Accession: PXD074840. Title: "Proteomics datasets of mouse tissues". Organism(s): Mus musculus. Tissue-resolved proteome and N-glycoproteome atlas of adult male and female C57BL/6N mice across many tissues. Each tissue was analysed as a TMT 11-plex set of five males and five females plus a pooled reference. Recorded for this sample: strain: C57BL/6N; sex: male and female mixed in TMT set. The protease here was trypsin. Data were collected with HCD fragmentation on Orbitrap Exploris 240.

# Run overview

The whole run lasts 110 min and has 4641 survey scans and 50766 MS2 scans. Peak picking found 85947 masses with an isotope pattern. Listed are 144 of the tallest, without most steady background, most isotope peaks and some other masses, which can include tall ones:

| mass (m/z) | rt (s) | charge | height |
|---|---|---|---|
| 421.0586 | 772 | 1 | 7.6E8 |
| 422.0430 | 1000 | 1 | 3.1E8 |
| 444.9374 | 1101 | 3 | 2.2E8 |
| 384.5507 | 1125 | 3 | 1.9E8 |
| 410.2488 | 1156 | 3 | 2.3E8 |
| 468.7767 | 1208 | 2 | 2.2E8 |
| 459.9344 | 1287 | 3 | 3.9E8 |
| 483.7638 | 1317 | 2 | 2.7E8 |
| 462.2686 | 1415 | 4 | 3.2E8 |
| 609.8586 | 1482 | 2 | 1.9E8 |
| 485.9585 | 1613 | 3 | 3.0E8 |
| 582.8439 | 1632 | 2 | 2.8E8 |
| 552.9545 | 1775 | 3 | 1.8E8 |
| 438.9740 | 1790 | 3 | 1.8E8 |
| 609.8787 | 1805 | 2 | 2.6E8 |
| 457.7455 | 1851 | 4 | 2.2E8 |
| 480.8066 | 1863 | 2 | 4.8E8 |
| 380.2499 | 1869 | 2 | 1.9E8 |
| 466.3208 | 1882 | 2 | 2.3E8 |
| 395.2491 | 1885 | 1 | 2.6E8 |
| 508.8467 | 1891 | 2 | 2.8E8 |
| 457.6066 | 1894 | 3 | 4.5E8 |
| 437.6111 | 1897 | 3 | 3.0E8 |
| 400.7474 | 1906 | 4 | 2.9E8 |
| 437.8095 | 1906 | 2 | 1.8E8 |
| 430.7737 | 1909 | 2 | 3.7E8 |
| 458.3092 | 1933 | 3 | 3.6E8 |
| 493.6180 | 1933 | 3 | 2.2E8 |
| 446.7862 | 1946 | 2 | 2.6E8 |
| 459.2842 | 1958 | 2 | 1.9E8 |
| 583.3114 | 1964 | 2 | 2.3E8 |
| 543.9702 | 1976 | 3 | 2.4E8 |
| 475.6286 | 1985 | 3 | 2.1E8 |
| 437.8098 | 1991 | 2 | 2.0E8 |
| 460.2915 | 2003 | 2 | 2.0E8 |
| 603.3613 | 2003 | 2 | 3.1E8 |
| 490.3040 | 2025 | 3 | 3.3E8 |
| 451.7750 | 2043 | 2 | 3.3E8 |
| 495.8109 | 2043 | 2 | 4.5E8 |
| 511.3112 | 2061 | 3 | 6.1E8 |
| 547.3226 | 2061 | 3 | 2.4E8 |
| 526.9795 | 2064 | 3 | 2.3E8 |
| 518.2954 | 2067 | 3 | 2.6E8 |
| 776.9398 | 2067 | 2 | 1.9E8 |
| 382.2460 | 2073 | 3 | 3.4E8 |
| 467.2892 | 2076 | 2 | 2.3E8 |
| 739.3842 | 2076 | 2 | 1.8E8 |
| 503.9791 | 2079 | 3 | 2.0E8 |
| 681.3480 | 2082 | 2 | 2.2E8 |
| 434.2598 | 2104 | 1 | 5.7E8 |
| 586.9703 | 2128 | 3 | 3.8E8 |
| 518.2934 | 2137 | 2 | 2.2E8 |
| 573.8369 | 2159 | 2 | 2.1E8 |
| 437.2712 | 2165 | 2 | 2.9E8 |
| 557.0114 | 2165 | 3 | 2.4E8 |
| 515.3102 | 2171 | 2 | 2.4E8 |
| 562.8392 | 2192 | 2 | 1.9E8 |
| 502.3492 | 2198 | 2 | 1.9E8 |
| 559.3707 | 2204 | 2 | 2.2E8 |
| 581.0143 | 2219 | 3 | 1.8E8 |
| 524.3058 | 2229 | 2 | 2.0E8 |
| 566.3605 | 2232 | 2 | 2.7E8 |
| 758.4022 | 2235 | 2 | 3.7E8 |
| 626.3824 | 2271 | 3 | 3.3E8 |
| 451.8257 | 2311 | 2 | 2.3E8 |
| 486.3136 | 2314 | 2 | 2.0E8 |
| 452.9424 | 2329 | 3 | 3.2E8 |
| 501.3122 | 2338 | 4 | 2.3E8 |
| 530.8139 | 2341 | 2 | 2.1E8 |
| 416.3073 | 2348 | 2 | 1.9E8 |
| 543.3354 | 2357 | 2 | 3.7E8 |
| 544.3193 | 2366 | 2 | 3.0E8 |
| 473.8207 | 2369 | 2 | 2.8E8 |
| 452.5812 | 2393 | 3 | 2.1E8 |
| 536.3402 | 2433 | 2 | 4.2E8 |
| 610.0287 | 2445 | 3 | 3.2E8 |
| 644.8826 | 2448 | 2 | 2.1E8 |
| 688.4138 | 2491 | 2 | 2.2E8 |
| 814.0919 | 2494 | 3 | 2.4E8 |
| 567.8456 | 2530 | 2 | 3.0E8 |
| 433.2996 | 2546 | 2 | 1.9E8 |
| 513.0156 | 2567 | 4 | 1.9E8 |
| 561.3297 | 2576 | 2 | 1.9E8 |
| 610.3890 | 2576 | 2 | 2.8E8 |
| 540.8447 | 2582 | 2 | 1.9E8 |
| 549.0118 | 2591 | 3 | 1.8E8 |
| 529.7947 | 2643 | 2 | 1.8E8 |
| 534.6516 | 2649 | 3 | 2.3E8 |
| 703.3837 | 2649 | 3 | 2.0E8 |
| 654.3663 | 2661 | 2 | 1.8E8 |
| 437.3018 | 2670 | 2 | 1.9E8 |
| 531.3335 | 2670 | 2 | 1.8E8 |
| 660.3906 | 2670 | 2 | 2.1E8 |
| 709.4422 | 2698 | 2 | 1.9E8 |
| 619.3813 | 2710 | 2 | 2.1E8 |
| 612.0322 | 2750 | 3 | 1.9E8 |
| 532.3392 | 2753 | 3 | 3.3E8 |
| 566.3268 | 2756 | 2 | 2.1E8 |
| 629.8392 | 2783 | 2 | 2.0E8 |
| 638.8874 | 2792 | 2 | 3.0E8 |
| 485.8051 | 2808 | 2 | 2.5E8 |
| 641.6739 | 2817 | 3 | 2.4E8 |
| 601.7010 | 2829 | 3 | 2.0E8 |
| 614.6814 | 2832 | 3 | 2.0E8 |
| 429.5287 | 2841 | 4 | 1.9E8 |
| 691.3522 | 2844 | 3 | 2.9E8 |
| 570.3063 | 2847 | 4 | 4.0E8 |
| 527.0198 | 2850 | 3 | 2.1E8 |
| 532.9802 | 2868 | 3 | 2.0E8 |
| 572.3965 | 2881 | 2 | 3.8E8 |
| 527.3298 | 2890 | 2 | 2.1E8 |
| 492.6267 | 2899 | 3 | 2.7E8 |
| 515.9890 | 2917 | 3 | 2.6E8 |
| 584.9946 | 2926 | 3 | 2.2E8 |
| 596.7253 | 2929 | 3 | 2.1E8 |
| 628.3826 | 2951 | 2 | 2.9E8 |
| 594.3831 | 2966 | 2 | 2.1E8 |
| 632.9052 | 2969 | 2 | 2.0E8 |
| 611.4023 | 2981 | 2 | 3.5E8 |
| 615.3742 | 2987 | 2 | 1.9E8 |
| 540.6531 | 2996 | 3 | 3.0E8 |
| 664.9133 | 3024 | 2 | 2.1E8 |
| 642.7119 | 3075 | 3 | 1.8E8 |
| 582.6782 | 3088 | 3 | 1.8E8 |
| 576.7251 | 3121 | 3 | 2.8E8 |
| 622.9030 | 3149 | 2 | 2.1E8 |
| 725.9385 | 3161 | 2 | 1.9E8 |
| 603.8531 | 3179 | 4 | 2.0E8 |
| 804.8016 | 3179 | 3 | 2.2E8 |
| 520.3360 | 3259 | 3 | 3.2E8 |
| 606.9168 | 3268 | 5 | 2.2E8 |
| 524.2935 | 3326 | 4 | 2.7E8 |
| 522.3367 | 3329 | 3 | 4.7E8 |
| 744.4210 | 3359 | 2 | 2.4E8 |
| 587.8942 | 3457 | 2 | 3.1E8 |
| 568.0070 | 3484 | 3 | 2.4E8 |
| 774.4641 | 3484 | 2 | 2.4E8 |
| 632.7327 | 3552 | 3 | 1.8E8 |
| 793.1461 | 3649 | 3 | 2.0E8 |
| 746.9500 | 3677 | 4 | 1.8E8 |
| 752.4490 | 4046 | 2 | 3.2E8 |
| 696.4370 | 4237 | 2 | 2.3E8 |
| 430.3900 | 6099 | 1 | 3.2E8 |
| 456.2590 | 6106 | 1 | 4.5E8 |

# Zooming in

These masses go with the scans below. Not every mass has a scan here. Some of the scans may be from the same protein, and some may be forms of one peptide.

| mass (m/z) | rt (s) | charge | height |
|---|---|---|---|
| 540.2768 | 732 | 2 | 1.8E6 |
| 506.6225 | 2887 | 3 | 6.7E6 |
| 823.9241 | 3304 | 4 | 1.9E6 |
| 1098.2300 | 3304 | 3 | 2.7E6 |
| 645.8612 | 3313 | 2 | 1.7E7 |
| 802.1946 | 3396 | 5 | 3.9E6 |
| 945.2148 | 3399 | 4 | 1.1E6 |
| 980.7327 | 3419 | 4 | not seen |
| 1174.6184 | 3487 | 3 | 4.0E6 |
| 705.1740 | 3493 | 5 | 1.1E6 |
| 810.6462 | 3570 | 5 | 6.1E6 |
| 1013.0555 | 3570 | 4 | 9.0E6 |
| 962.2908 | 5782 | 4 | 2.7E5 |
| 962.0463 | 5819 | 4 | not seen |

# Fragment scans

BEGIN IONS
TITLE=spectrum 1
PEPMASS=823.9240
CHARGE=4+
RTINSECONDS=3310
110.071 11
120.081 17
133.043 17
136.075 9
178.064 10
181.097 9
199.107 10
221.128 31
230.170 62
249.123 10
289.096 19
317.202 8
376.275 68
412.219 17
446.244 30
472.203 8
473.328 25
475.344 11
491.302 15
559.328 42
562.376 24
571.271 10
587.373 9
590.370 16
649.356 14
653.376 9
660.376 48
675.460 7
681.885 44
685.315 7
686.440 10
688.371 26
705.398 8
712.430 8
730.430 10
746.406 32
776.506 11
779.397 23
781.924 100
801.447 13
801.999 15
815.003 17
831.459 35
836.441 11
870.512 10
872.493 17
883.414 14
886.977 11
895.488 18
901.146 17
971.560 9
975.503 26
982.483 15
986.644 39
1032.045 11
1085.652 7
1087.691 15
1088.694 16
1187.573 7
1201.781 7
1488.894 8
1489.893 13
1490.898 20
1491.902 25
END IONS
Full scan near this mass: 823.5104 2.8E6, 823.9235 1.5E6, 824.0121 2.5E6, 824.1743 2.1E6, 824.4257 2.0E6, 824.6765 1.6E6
Fragment assignments: [(376.275, "y1"), (491.302, "y2"), (590.370, "y3"), (705.398, "y4"), (653.376, "y7++"), (681.885, "y8++"), (746.406, "y9++"), (781.924, "y10++"), (831.459, "y11++"), (895.488, "y12++"), (975.503, "y13++"), (1032.045, "y14++"), (688.371, "y14+++"), (249.123, "b2"), (886.977, "y12-NH3++"), (221.128, "a2"), (412.219, "int PTVN"), (472.203, "int PSTGE"), (571.271, "int PSTGEV"), (120.081, "immonium F"), (133.043, "immonium C(cam)"), (230.170, "whole tag")]
Match: TFPTVNPSTGEVIC(cam)QVAEGNK(tmt)EDVDK(tmt) (99%)

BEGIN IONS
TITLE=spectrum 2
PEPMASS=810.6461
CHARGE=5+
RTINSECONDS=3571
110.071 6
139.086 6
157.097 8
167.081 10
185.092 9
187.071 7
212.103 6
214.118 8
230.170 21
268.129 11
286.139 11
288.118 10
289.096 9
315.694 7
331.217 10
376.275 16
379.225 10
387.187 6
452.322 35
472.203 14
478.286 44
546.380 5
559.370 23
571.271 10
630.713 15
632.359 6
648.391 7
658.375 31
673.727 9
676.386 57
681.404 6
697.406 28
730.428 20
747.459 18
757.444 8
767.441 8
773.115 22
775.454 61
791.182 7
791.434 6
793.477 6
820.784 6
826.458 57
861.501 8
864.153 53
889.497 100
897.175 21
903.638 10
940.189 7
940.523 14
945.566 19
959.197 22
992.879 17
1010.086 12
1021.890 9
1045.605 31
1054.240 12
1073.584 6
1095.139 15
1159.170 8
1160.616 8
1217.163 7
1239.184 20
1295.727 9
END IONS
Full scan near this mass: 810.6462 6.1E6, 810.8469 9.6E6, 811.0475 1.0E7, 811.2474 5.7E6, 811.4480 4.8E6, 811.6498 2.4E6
Fragment assignments: [(376.275, "y1"), (546.380, "y3"), (903.638, "y4"), (452.322, "y4++"), (559.370, "y6++"), (681.404, "y8++"), (945.566, "y11++"), (630.713, "y11+++"), (1010.086, "y12++"), (673.727, "y12+++"), (1045.605, "y13++"), (697.406, "y13+++"), (1095.139, "y14++"), (730.428, "y14+++"), (1159.170, "y15++"), (773.115, "y15+++"), (1239.184, "y16++"), (826.458, "y16+++"), (1295.727, "y17++"), (864.153, "y17+++"), (897.175, "y18+++"), (940.189, "y19+++"), (959.197, "y20+++"), (992.879, "y21+++"), (1021.890, "y22+++"), (1054.240, "y23+++"), (331.217, "b1"), (478.286, "b2"), (676.386, "b4"), (775.454, "b5"), (889.497, "b6"), (1073.584, "b8"), (658.375, "b4-H2O"), (757.444, "b5-H2O"), (648.391, "a4"), (747.459, "a5"), (861.501, "a6"), (157.097, "int PS-CO"), (167.081, "int PS-H2O"), (185.092, "int PS"), (187.071, "int GE"), (212.103, "int NP"), (214.118, "int VN"), (268.129, "int PST-H2O"), (286.139, "int PST"), (288.118, "int TGE"), (289.096, "int C(cam)Q"), (387.187, "int TGEV"), (472.203, "int PSTGE"), (571.271, "int PSTGEV"), (230.170, "whole tag"), (940.523, "y19+++ isotope")]
Match: (tmt)-TFPTVNPSTGEVIC(cam)QVAEGNK(tmt)EDVDK(tmt)AVK(tmt) (99%)

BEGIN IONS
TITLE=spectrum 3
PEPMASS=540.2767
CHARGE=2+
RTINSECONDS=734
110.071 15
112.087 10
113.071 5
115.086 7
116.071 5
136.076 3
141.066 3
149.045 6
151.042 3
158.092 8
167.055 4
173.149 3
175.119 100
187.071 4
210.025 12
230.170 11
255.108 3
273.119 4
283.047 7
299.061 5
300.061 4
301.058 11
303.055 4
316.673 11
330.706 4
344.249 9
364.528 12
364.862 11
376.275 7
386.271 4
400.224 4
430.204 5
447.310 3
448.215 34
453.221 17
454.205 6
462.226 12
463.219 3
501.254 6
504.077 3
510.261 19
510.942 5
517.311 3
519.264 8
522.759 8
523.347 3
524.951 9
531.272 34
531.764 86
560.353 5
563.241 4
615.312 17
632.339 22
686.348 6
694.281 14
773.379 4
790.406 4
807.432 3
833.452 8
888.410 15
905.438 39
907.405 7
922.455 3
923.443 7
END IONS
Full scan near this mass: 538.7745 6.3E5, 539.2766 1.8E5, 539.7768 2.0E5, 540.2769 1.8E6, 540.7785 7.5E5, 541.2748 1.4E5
Fragment assignments: [(175.119, "y1"), (448.215, "y4"), (563.241, "y5"), (694.281, "y6"), (386.271, "b1"), (517.311, "b2"), (632.339, "b3"), (790.406, "b5"), (905.438, "b6"), (453.221, "b6++"), (158.092, "y1-NH3"), (273.119, "y2-NH3"), (430.204, "y4-H2O"), (615.312, "b3-NH3"), (686.348, "b4-NH3"), (773.379, "b5-NH3"), (888.410, "b6-NH3"), (531.272, "precursor-H2O++"), (531.764, "precursor-NH3++"), (187.071, "int DA"), (112.087, "immonium R-NH3"), (230.170, "whole tag")]
Match: (tmt)-RMDASDR (95%)

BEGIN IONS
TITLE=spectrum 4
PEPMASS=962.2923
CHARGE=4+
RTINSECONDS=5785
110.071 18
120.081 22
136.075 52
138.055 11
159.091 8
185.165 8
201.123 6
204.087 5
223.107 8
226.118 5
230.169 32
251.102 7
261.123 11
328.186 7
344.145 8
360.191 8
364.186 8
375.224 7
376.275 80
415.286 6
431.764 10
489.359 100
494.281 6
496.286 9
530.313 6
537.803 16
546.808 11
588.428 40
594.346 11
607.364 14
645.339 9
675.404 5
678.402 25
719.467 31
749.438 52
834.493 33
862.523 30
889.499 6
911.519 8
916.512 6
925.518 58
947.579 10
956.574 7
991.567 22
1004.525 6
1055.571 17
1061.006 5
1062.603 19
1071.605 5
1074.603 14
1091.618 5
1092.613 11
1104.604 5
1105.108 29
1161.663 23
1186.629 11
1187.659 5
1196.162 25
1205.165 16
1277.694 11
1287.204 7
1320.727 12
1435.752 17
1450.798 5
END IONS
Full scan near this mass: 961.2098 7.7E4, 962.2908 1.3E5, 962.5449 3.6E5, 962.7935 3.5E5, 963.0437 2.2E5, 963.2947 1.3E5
Fragment assignments: [(376.275, "y1"), (489.359, "y2"), (588.428, "y3"), (719.467, "y4"), (834.493, "y5"), (947.579, "y6"), (1062.603, "y7"), (1161.663, "y8"), (494.281, "b2"), (607.364, "b3"), (678.402, "b4"), (749.438, "b5"), (862.523, "b6"), (991.567, "b7"), (1092.613, "b8"), (1320.727, "b10"), (1435.752, "b11"), (925.518, "b13++"), (1055.571, "b15++"), (1105.108, "b16++"), (1205.165, "b18++"), (1074.603, "b8-H2O"), (916.512, "b13-H2O++"), (1196.162, "b18-H2O++"), (1277.694, "b19-H2O++"), (201.123, "int IS"), (223.107, "int SY-CO"), (251.102, "int SY"), (261.123, "int PY"), (328.186, "int LVD"), (344.145, "int LDN(deam)"), (360.191, "int PYV"), (364.186, "int ISY"), (415.286, "int GK(tmt)"), (530.313, "int N(deam)GK(tmt)"), (645.339, "int DN(deam)GK(tmt)"), (675.404, "int GK(tmt)PY"), (136.075, "immonium Y"), (230.169, "whole tag")]
Match: (tmt)-TYLAALETLDN(deam)GK(tmt)PYVISYLVDLDMVLK(tmt) (98%)

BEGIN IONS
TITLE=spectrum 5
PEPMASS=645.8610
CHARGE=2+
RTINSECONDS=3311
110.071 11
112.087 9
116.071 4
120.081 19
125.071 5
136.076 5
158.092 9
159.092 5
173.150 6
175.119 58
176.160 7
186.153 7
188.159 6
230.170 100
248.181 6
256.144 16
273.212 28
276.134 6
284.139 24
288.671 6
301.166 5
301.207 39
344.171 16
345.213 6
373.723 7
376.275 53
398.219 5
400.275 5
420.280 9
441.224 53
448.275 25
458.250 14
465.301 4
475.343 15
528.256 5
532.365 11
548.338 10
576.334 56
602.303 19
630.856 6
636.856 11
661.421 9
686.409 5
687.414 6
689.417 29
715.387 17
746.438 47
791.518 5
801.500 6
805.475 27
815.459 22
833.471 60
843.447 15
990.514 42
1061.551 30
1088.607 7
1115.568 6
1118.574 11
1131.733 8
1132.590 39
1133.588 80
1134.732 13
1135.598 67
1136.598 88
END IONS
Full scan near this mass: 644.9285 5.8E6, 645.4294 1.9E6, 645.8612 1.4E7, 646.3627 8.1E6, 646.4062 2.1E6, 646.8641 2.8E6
Fragment assignments: [(175.119, "y1"), (458.250, "y3"), (602.303, "y5"), (715.387, "y6"), (843.447, "y7"), (990.514, "y8"), (301.207, "b1"), (448.275, "b2"), (576.334, "b3"), (689.417, "b4"), (746.438, "b5"), (833.471, "b6"), (158.092, "y1-NH3"), (344.171, "y2-NH3"), (441.224, "y3-NH3"), (528.256, "y4-NH3"), (815.459, "b6-H2O"), (273.212, "a1"), (420.280, "a2"), (548.338, "a3"), (661.421, "a4"), (805.475, "a6"), (636.856, "precursor-H2O++"), (256.144, "int PW-CO"), (276.134, "int FQ"), (284.139, "int PW"), (112.087, "immonium R-NH3"), (120.081, "immonium F"), (159.092, "immonium W"), (230.170, "whole tag")]
Match: (tmt)-AFQLGSPWR (50%); alternatively (tmt)-AFQIGSPWR (50%)
The I/L forms fit the peaks equally well.

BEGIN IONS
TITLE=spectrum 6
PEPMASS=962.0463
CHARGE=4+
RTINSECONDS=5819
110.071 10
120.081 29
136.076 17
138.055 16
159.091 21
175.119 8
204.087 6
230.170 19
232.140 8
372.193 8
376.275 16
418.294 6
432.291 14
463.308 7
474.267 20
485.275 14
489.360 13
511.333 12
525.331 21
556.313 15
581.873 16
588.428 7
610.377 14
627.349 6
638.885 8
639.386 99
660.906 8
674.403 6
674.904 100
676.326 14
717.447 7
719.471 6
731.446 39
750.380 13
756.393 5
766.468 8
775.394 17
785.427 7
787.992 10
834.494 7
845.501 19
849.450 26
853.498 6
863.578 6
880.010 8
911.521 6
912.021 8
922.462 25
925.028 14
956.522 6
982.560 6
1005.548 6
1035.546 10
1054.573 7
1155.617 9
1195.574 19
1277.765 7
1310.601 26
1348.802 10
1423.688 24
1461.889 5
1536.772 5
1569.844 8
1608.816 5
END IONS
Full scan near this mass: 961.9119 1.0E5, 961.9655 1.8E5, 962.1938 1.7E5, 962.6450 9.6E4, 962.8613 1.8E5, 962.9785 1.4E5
Against scan 4, this peptide measures about 0.98 Da lighter. Recurring here: that scan's y1, y2, y3, y4 and y5. Moved by the same mass, divided by the ion's charge: scan 4's b13++ to 925.028.
Fragment assignments: [(376.275, "y1"), (489.360, "y2"), (588.428, "y3"), (719.471, "y4"), (834.494, "y5"), (925.028, "b13++"), (136.076, "immonium Y"), (230.170, "whole tag")]
Match: (tmt)-TYLAALETLDNGK(tmt)PYVISYLVDLDMVLK(tmt) (60%); alternatively something unlisted (40%)

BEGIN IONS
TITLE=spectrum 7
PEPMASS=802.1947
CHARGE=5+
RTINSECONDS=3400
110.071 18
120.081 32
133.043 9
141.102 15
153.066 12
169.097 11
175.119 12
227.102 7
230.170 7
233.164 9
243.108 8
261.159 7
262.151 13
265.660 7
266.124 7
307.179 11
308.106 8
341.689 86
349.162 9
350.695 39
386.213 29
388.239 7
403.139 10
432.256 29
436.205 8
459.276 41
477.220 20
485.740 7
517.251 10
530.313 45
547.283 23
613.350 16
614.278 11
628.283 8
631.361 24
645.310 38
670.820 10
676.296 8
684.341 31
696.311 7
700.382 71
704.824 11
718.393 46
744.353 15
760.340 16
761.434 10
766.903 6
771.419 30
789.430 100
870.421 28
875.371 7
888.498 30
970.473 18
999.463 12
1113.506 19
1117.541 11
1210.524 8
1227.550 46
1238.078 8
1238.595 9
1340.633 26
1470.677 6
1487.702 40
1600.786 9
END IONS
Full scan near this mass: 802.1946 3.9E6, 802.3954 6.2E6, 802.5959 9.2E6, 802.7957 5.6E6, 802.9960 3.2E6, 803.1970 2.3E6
Fragment assignments: [(175.119, "y1"), (262.151, "y2"), (432.256, "y4"), (547.283, "y5"), (684.341, "y6"), (870.421, "y7"), (999.463, "y8"), (1113.506, "y9"), (1227.550, "y10"), (614.278, "y10++"), (1340.633, "y11"), (670.820, "y11++"), (1487.702, "y12"), (744.353, "y12++"), (1600.786, "y13"), (1238.078, "y20++"), (388.239, "b2"), (459.276, "b3"), (530.313, "b4"), (631.361, "b5"), (718.393, "b6"), (789.430, "b7"), (888.498, "b8"), (766.903, "b14++"), (1210.524, "y10-NH3"), (1470.677, "y12-NH3"), (613.350, "b5-H2O"), (700.382, "b6-H2O"), (771.419, "b7-H2O"), (761.434, "a7"), (141.102, "int PA-CO"), (169.097, "int PA"), (227.102, "int PE"), (233.164, "int IF-CO"), (243.108, "int NQ"), (261.159, "int IF"), (266.124, "int HQ"), (308.106, "int FC(cam)"), (349.162, "int PNH"), (403.139, "int C(cam)NQ"), (477.220, "int PNHQ"), (517.251, "int PAPNH"), (645.310, "int PAPNHQ"), (110.071, "immonium H"), (120.081, "immonium F"), (133.043, "immonium C(cam)"), (230.170, "whole tag")]
Match: (tmt)-SAAATSAVPAPNHQPEVFC(cam)NQIFINNEWHDAVSR (99%)

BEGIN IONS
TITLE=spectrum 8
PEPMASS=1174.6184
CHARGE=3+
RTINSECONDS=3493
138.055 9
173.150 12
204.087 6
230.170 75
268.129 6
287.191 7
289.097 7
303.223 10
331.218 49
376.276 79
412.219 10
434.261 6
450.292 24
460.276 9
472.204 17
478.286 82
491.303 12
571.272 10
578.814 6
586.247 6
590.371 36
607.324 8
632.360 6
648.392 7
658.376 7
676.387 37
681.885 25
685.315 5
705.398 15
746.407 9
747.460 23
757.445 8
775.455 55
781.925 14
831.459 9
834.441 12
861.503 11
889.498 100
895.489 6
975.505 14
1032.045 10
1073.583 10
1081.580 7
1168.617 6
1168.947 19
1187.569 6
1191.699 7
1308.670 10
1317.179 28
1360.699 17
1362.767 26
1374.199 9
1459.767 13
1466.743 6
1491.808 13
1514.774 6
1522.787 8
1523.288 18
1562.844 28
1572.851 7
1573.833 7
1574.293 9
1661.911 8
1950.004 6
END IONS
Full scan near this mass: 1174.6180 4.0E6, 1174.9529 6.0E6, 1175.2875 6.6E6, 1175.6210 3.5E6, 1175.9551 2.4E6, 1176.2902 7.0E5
Compared with scan 1, the neutral mass is about 229.17 Da heavier. The peaks in common include scan 1's y4, y8++, y9++, y10++, y11++, y12++, y13++ and y14++. Moved by the same mass: scan 1's b2 to 478.286.
Fragment assignments: [(376.276, "y1"), (491.303, "y2"), (590.371, "y3"), (705.398, "y4"), (834.441, "y5"), (1191.699, "y6"), (1362.767, "y8"), (681.885, "y8++"), (1491.808, "y9"), (746.407, "y9++"), (1562.844, "y10"), (781.925, "y10++"), (1661.911, "y11"), (831.459, "y11++"), (895.489, "y12++"), (1950.004, "y13"), (975.505, "y13++"), (1032.045, "y14++"), (1081.580, "y15++"), (1317.179, "y20++"), (1374.199, "y21++"), (1522.787, "y24++"), (331.218, "b1"), (478.286, "b2"), (676.387, "b4"), (775.455, "b5"), (889.498, "b6"), (1073.583, "b8"), (1360.699, "b11"), (1459.767, "b12"), (1572.851, "b13"), (1466.743, "b23++"), (1308.670, "y20-NH3++"), (460.276, "b2-H2O"), (658.376, "b4-H2O"), (757.445, "b5-H2O"), (303.223, "a1"), (450.292, "a2"), (648.392, "a4"), (747.460, "a5"), (861.503, "a6"), (1168.617, "precursor-H2O+++"), (1168.947, "precursor-NH3+++"), (289.097, "int C(cam)Q"), (412.219, "int PTVN"), (472.204, "int PSTGE"), (571.272, "int PSTGEV"), (230.170, "whole tag"), (1523.288, "y24++ isotope")]
Match: (tmt)-TFPTVNPSTGEVIC(cam)QVAEGNK(tmt)EDVDK(tmt) (99%)

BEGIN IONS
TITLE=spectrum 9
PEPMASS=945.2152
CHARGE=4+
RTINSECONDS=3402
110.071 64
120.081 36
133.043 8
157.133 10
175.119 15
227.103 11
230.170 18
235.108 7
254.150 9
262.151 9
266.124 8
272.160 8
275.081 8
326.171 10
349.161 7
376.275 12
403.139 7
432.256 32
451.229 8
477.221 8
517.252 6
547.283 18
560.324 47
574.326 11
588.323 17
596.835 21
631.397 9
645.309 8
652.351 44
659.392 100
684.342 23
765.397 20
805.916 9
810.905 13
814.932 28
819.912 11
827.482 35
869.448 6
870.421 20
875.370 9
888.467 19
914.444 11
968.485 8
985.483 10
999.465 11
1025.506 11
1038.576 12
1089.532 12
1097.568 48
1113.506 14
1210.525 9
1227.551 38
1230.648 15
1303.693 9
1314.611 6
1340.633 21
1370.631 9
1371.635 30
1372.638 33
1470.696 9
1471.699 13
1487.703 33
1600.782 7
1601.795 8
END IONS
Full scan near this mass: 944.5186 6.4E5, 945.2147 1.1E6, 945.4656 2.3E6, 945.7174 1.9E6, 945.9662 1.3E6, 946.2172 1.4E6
Against scan 7, the neutral mass is about 229.11 Da lighter. Shared peaks include scan 7's y6, y7, y8, y9, y10, y11, y12 and y13. Moved by the same mass, divided by the ion's charge: scan 7's b7 to 560.324 (b4 here), b8 to 659.392 (b5 here), b14++ to 652.351 (b11++ here).
Fragment assignments: [(175.119, "y1"), (262.151, "y2"), (432.256, "y4"), (547.283, "y5"), (684.342, "y6"), (870.421, "y7"), (999.465, "y8"), (1113.506, "y9"), (1227.551, "y10"), (1340.633, "y11"), (1487.703, "y12"), (1600.782, "y13"), (1370.631, "y22++"), (560.324, "b4"), (659.392, "b5"), (827.482, "b7"), (1038.576, "b9"), (588.323, "b10++"), (1303.693, "b11"), (652.351, "b11++"), (765.397, "b13++"), (814.932, "b14++"), (888.467, "b15++"), (968.485, "b16++"), (1025.506, "b17++"), (1089.532, "b18++"), (1210.525, "y10-NH3"), (631.397, "a5"), (227.103, "int PE"), (266.124, "int HQ"), (275.081, "int C(cam)N"), (326.171, "int PEV"), (349.161, "int PNH"), (403.139, "int C(cam)NQ"), (477.221, "int PNHQ"), (517.252, "int PAPNH"), (645.309, "int PAPNHQ"), (110.071, "immonium H"), (120.081, "immonium F"), (133.043, "immonium C(cam)"), (230.170, "whole tag"), (1601.795, "y13 isotope")]
Match: (tmt)-ATSAVPAPNHQPEVFC(cam)NQIFINNEWHDAVSR (99%)

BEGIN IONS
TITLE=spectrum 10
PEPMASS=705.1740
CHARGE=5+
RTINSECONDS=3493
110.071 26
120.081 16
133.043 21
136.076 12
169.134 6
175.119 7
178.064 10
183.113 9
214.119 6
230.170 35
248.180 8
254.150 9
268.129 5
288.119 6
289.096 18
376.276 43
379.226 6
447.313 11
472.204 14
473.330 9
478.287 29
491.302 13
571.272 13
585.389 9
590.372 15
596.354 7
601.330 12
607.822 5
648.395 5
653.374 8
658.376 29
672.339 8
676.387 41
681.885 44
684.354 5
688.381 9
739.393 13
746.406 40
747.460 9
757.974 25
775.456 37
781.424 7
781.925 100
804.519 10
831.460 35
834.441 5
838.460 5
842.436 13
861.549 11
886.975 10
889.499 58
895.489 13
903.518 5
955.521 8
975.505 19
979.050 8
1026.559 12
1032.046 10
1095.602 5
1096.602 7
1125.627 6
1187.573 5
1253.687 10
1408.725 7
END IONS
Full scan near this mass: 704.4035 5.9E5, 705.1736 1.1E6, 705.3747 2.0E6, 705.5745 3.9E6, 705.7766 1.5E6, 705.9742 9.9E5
Same neutral mass as scan 8, in a different charge state and at about the same time. Recurring here: that scan's y5, y8++, y9++, y10++, y11++, y12++, y13++ and y14++.
Fragment assignments: [(376.276, "y1"), (491.302, "y2"), (590.372, "y3"), (834.441, "y5"), (596.354, "y6++"), (653.374, "y7++"), (681.885, "y8++"), (746.406, "y9++"), (781.925, "y10++"), (831.460, "y11++"), (895.489, "y12++"), (975.505, "y13++"), (1032.046, "y14++"), (478.287, "b2"), (676.387, "b4"), (775.456, "b5"), (889.499, "b6"), (886.975, "y12-NH3++"), (658.376, "b4-H2O"), (648.395, "a4"), (747.460, "a5"), (214.119, "int VN"), (288.119, "int TGE"), (289.096, "int C(cam)Q"), (472.204, "int PSTGE"), (571.272, "int PSTGEV"), (120.081, "immonium F"), (133.043, "immonium C(cam)"), (230.170, "whole tag")]
Match: (tmt)-TFPTVNPSTGEVIC(cam)QVAEGNK(tmt)EDVDK(tmt) (99%)

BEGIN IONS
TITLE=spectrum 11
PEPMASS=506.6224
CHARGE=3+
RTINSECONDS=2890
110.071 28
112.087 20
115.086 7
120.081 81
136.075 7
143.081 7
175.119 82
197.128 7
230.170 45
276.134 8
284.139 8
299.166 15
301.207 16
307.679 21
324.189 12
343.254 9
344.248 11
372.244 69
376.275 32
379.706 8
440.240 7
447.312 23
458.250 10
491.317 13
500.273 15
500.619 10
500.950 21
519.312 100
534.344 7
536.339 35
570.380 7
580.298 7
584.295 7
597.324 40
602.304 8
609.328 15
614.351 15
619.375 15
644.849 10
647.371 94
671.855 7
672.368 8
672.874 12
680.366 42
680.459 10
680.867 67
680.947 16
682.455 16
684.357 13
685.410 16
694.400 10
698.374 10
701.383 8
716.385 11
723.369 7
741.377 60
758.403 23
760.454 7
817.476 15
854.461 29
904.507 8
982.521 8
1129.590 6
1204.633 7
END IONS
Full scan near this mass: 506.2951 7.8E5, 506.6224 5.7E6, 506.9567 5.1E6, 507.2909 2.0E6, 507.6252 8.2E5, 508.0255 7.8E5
Fragment assignments: [(175.119, "y1"), (614.351, "y4"), (307.679, "y4++"), (701.383, "y5"), (758.403, "y6"), (379.706, "y6++"), (500.273, "y8++"), (609.328, "y10++"), (301.207, "b1"), (372.244, "b2"), (519.312, "b3"), (647.371, "b4"), (760.454, "b5"), (817.476, "b6"), (904.507, "b7"), (672.368, "b10++"), (597.324, "y4-NH3"), (299.166, "y4-NH3++"), (684.357, "y5-NH3"), (741.377, "y6-NH3"), (854.461, "y7-NH3"), (982.521, "y8-NH3"), (1129.590, "y9-NH3"), (344.248, "a2"), (491.317, "a3"), (619.375, "a4"), (500.619, "precursor-H2O+++"), (500.950, "precursor-NH3+++"), (276.134, "int FQ"), (284.139, "int PW"), (440.240, "int PWR"), (112.087, "immonium R-NH3"), (120.081, "immonium F"), (230.170, "whole tag"), (672.874, "b10++ isotope")]
Match: (tmt)-AAFQLGSPWRR (99%)

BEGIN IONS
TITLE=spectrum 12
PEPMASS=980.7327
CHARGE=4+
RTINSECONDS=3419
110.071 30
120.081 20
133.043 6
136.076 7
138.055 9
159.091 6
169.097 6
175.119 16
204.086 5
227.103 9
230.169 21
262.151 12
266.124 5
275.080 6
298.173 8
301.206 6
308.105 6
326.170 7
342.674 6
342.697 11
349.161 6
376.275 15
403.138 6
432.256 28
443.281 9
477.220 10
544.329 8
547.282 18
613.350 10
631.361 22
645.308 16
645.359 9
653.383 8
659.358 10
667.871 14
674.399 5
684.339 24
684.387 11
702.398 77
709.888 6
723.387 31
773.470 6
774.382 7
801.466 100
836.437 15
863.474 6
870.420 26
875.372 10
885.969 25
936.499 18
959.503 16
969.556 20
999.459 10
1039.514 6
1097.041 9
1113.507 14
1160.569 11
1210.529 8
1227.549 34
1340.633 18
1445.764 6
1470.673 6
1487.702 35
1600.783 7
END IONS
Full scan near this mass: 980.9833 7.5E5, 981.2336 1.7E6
Relative to scan 7, this peptide measures about 87.04 Da lighter. Shared peaks include scan 7's y6, y7, y8, y9, y10, y11, y12 and y13. Shifted by that mass: scan 7's b2 to 301.206 (b1 here), b4 to 443.281 (b3 here), b5 to 544.329 (b4 here), b6 to 631.361 (b5 here), b7 to 702.398 (b6 here).
Fragment assignments: [(175.119, "y1"), (262.151, "y2"), (432.256, "y4"), (547.282, "y5"), (684.339, "y6"), (342.674, "y6++"), (870.420, "y7"), (999.459, "y8"), (1113.507, "y9"), (1227.549, "y10"), (1340.633, "y11"), (1487.702, "y12"), (1600.783, "y13"), (301.206, "b1"), (443.281, "b3"), (544.329, "b4"), (631.361, "b5"), (702.398, "b6"), (801.466, "b7"), (969.556, "b9"), (659.358, "b12++"), (1445.764, "b13"), (723.387, "b13++"), (836.437, "b15++"), (885.969, "b16++"), (959.503, "b17++"), (1039.514, "b18++"), (1160.569, "b20++"), (1210.529, "y10-NH3"), (1470.673, "y12-NH3"), (613.350, "b5-H2O"), (684.387, "b6-H2O"), (674.399, "a6"), (773.470, "a7"), (169.097, "int PA"), (227.103, "int PE"), (266.124, "int HQ"), (275.080, "int C(cam)N"), (308.105, "int FC(cam)"), (326.170, "int PEV"), (349.161, "int PNH"), (403.138, "int C(cam)NQ"), (477.220, "int PNHQ"), (645.308, "int PAPNHQ"), (110.071, "immonium H"), (120.081, "immonium F"), (133.043, "immonium C(cam)"), (159.091, "immonium W"), (230.169, "whole tag")]
Match: (tmt)-AAATSAVPAPNHQPEVFC(cam)NQIFINNEWHDAVSR (99%)

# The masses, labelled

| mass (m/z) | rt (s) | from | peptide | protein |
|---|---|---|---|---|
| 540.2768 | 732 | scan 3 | (tmt)-RMDASDR | Aldh2 |
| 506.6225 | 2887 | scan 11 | (tmt)-AAFQLGSPWRR | Aldh2 |
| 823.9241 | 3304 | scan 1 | TFPTVNPSTGEVIC(cam)QVAEGNK(tmt)EDVDK(tmt) | Aldh2 |
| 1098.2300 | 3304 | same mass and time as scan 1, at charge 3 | TFPTVNPSTGEVIC(cam)QVAEGNK(tmt)EDVDK(tmt) | Aldh2 |
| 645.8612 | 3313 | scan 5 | (tmt)-AFQLGSPWR (I or L uncertain) | Aldh2 (or a close relative) |
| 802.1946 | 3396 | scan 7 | (tmt)-SAAATSAVPAPNHQPEVFC(cam)NQIFINNEWHDAVSR | Aldh2 |
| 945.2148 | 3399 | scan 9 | (tmt)-ATSAVPAPNHQPEVFC(cam)NQIFINNEWHDAVSR | Aldh2 |
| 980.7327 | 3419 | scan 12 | (tmt)-AAATSAVPAPNHQPEVFC(cam)NQIFINNEWHDAVSR | Aldh2 |
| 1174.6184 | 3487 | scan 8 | (tmt)-TFPTVNPSTGEVIC(cam)QVAEGNK(tmt)EDVDK(tmt) | Aldh2 |
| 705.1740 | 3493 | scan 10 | (tmt)-TFPTVNPSTGEVIC(cam)QVAEGNK(tmt)EDVDK(tmt) | Aldh2 |
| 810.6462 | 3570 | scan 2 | (tmt)-TFPTVNPSTGEVIC(cam)QVAEGNK(tmt)EDVDK(tmt)AVK(tmt) | Aldh2 |
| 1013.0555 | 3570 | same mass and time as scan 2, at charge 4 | (tmt)-TFPTVNPSTGEVIC(cam)QVAEGNK(tmt)EDVDK(tmt)AVK(tmt) | Aldh2 |
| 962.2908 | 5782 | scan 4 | (tmt)-TYLAALETLDN(deam)GK(tmt)PYVISYLVDLDMVLK(tmt) | Aldh2 |
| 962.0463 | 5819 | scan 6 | (tmt)-TYLAALETLDNGK(tmt)PYVISYLVDLDMVLK(tmt) (uncertain) | Aldh2, if the peptide is right |

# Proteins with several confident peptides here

- Scans 1, 2, 3, 4, 5, 7, 8, 9, 10, 11 and 12: 9 peptides of Aldehyde dehydrogenase, mitochondrial (Aldh2, P47738). These scans cover residues 20-53, 55-83, 87-103 and 119-146 of its 519 residues. 1 of the peptides could also come from a close relative. Scan 6 may belong here too.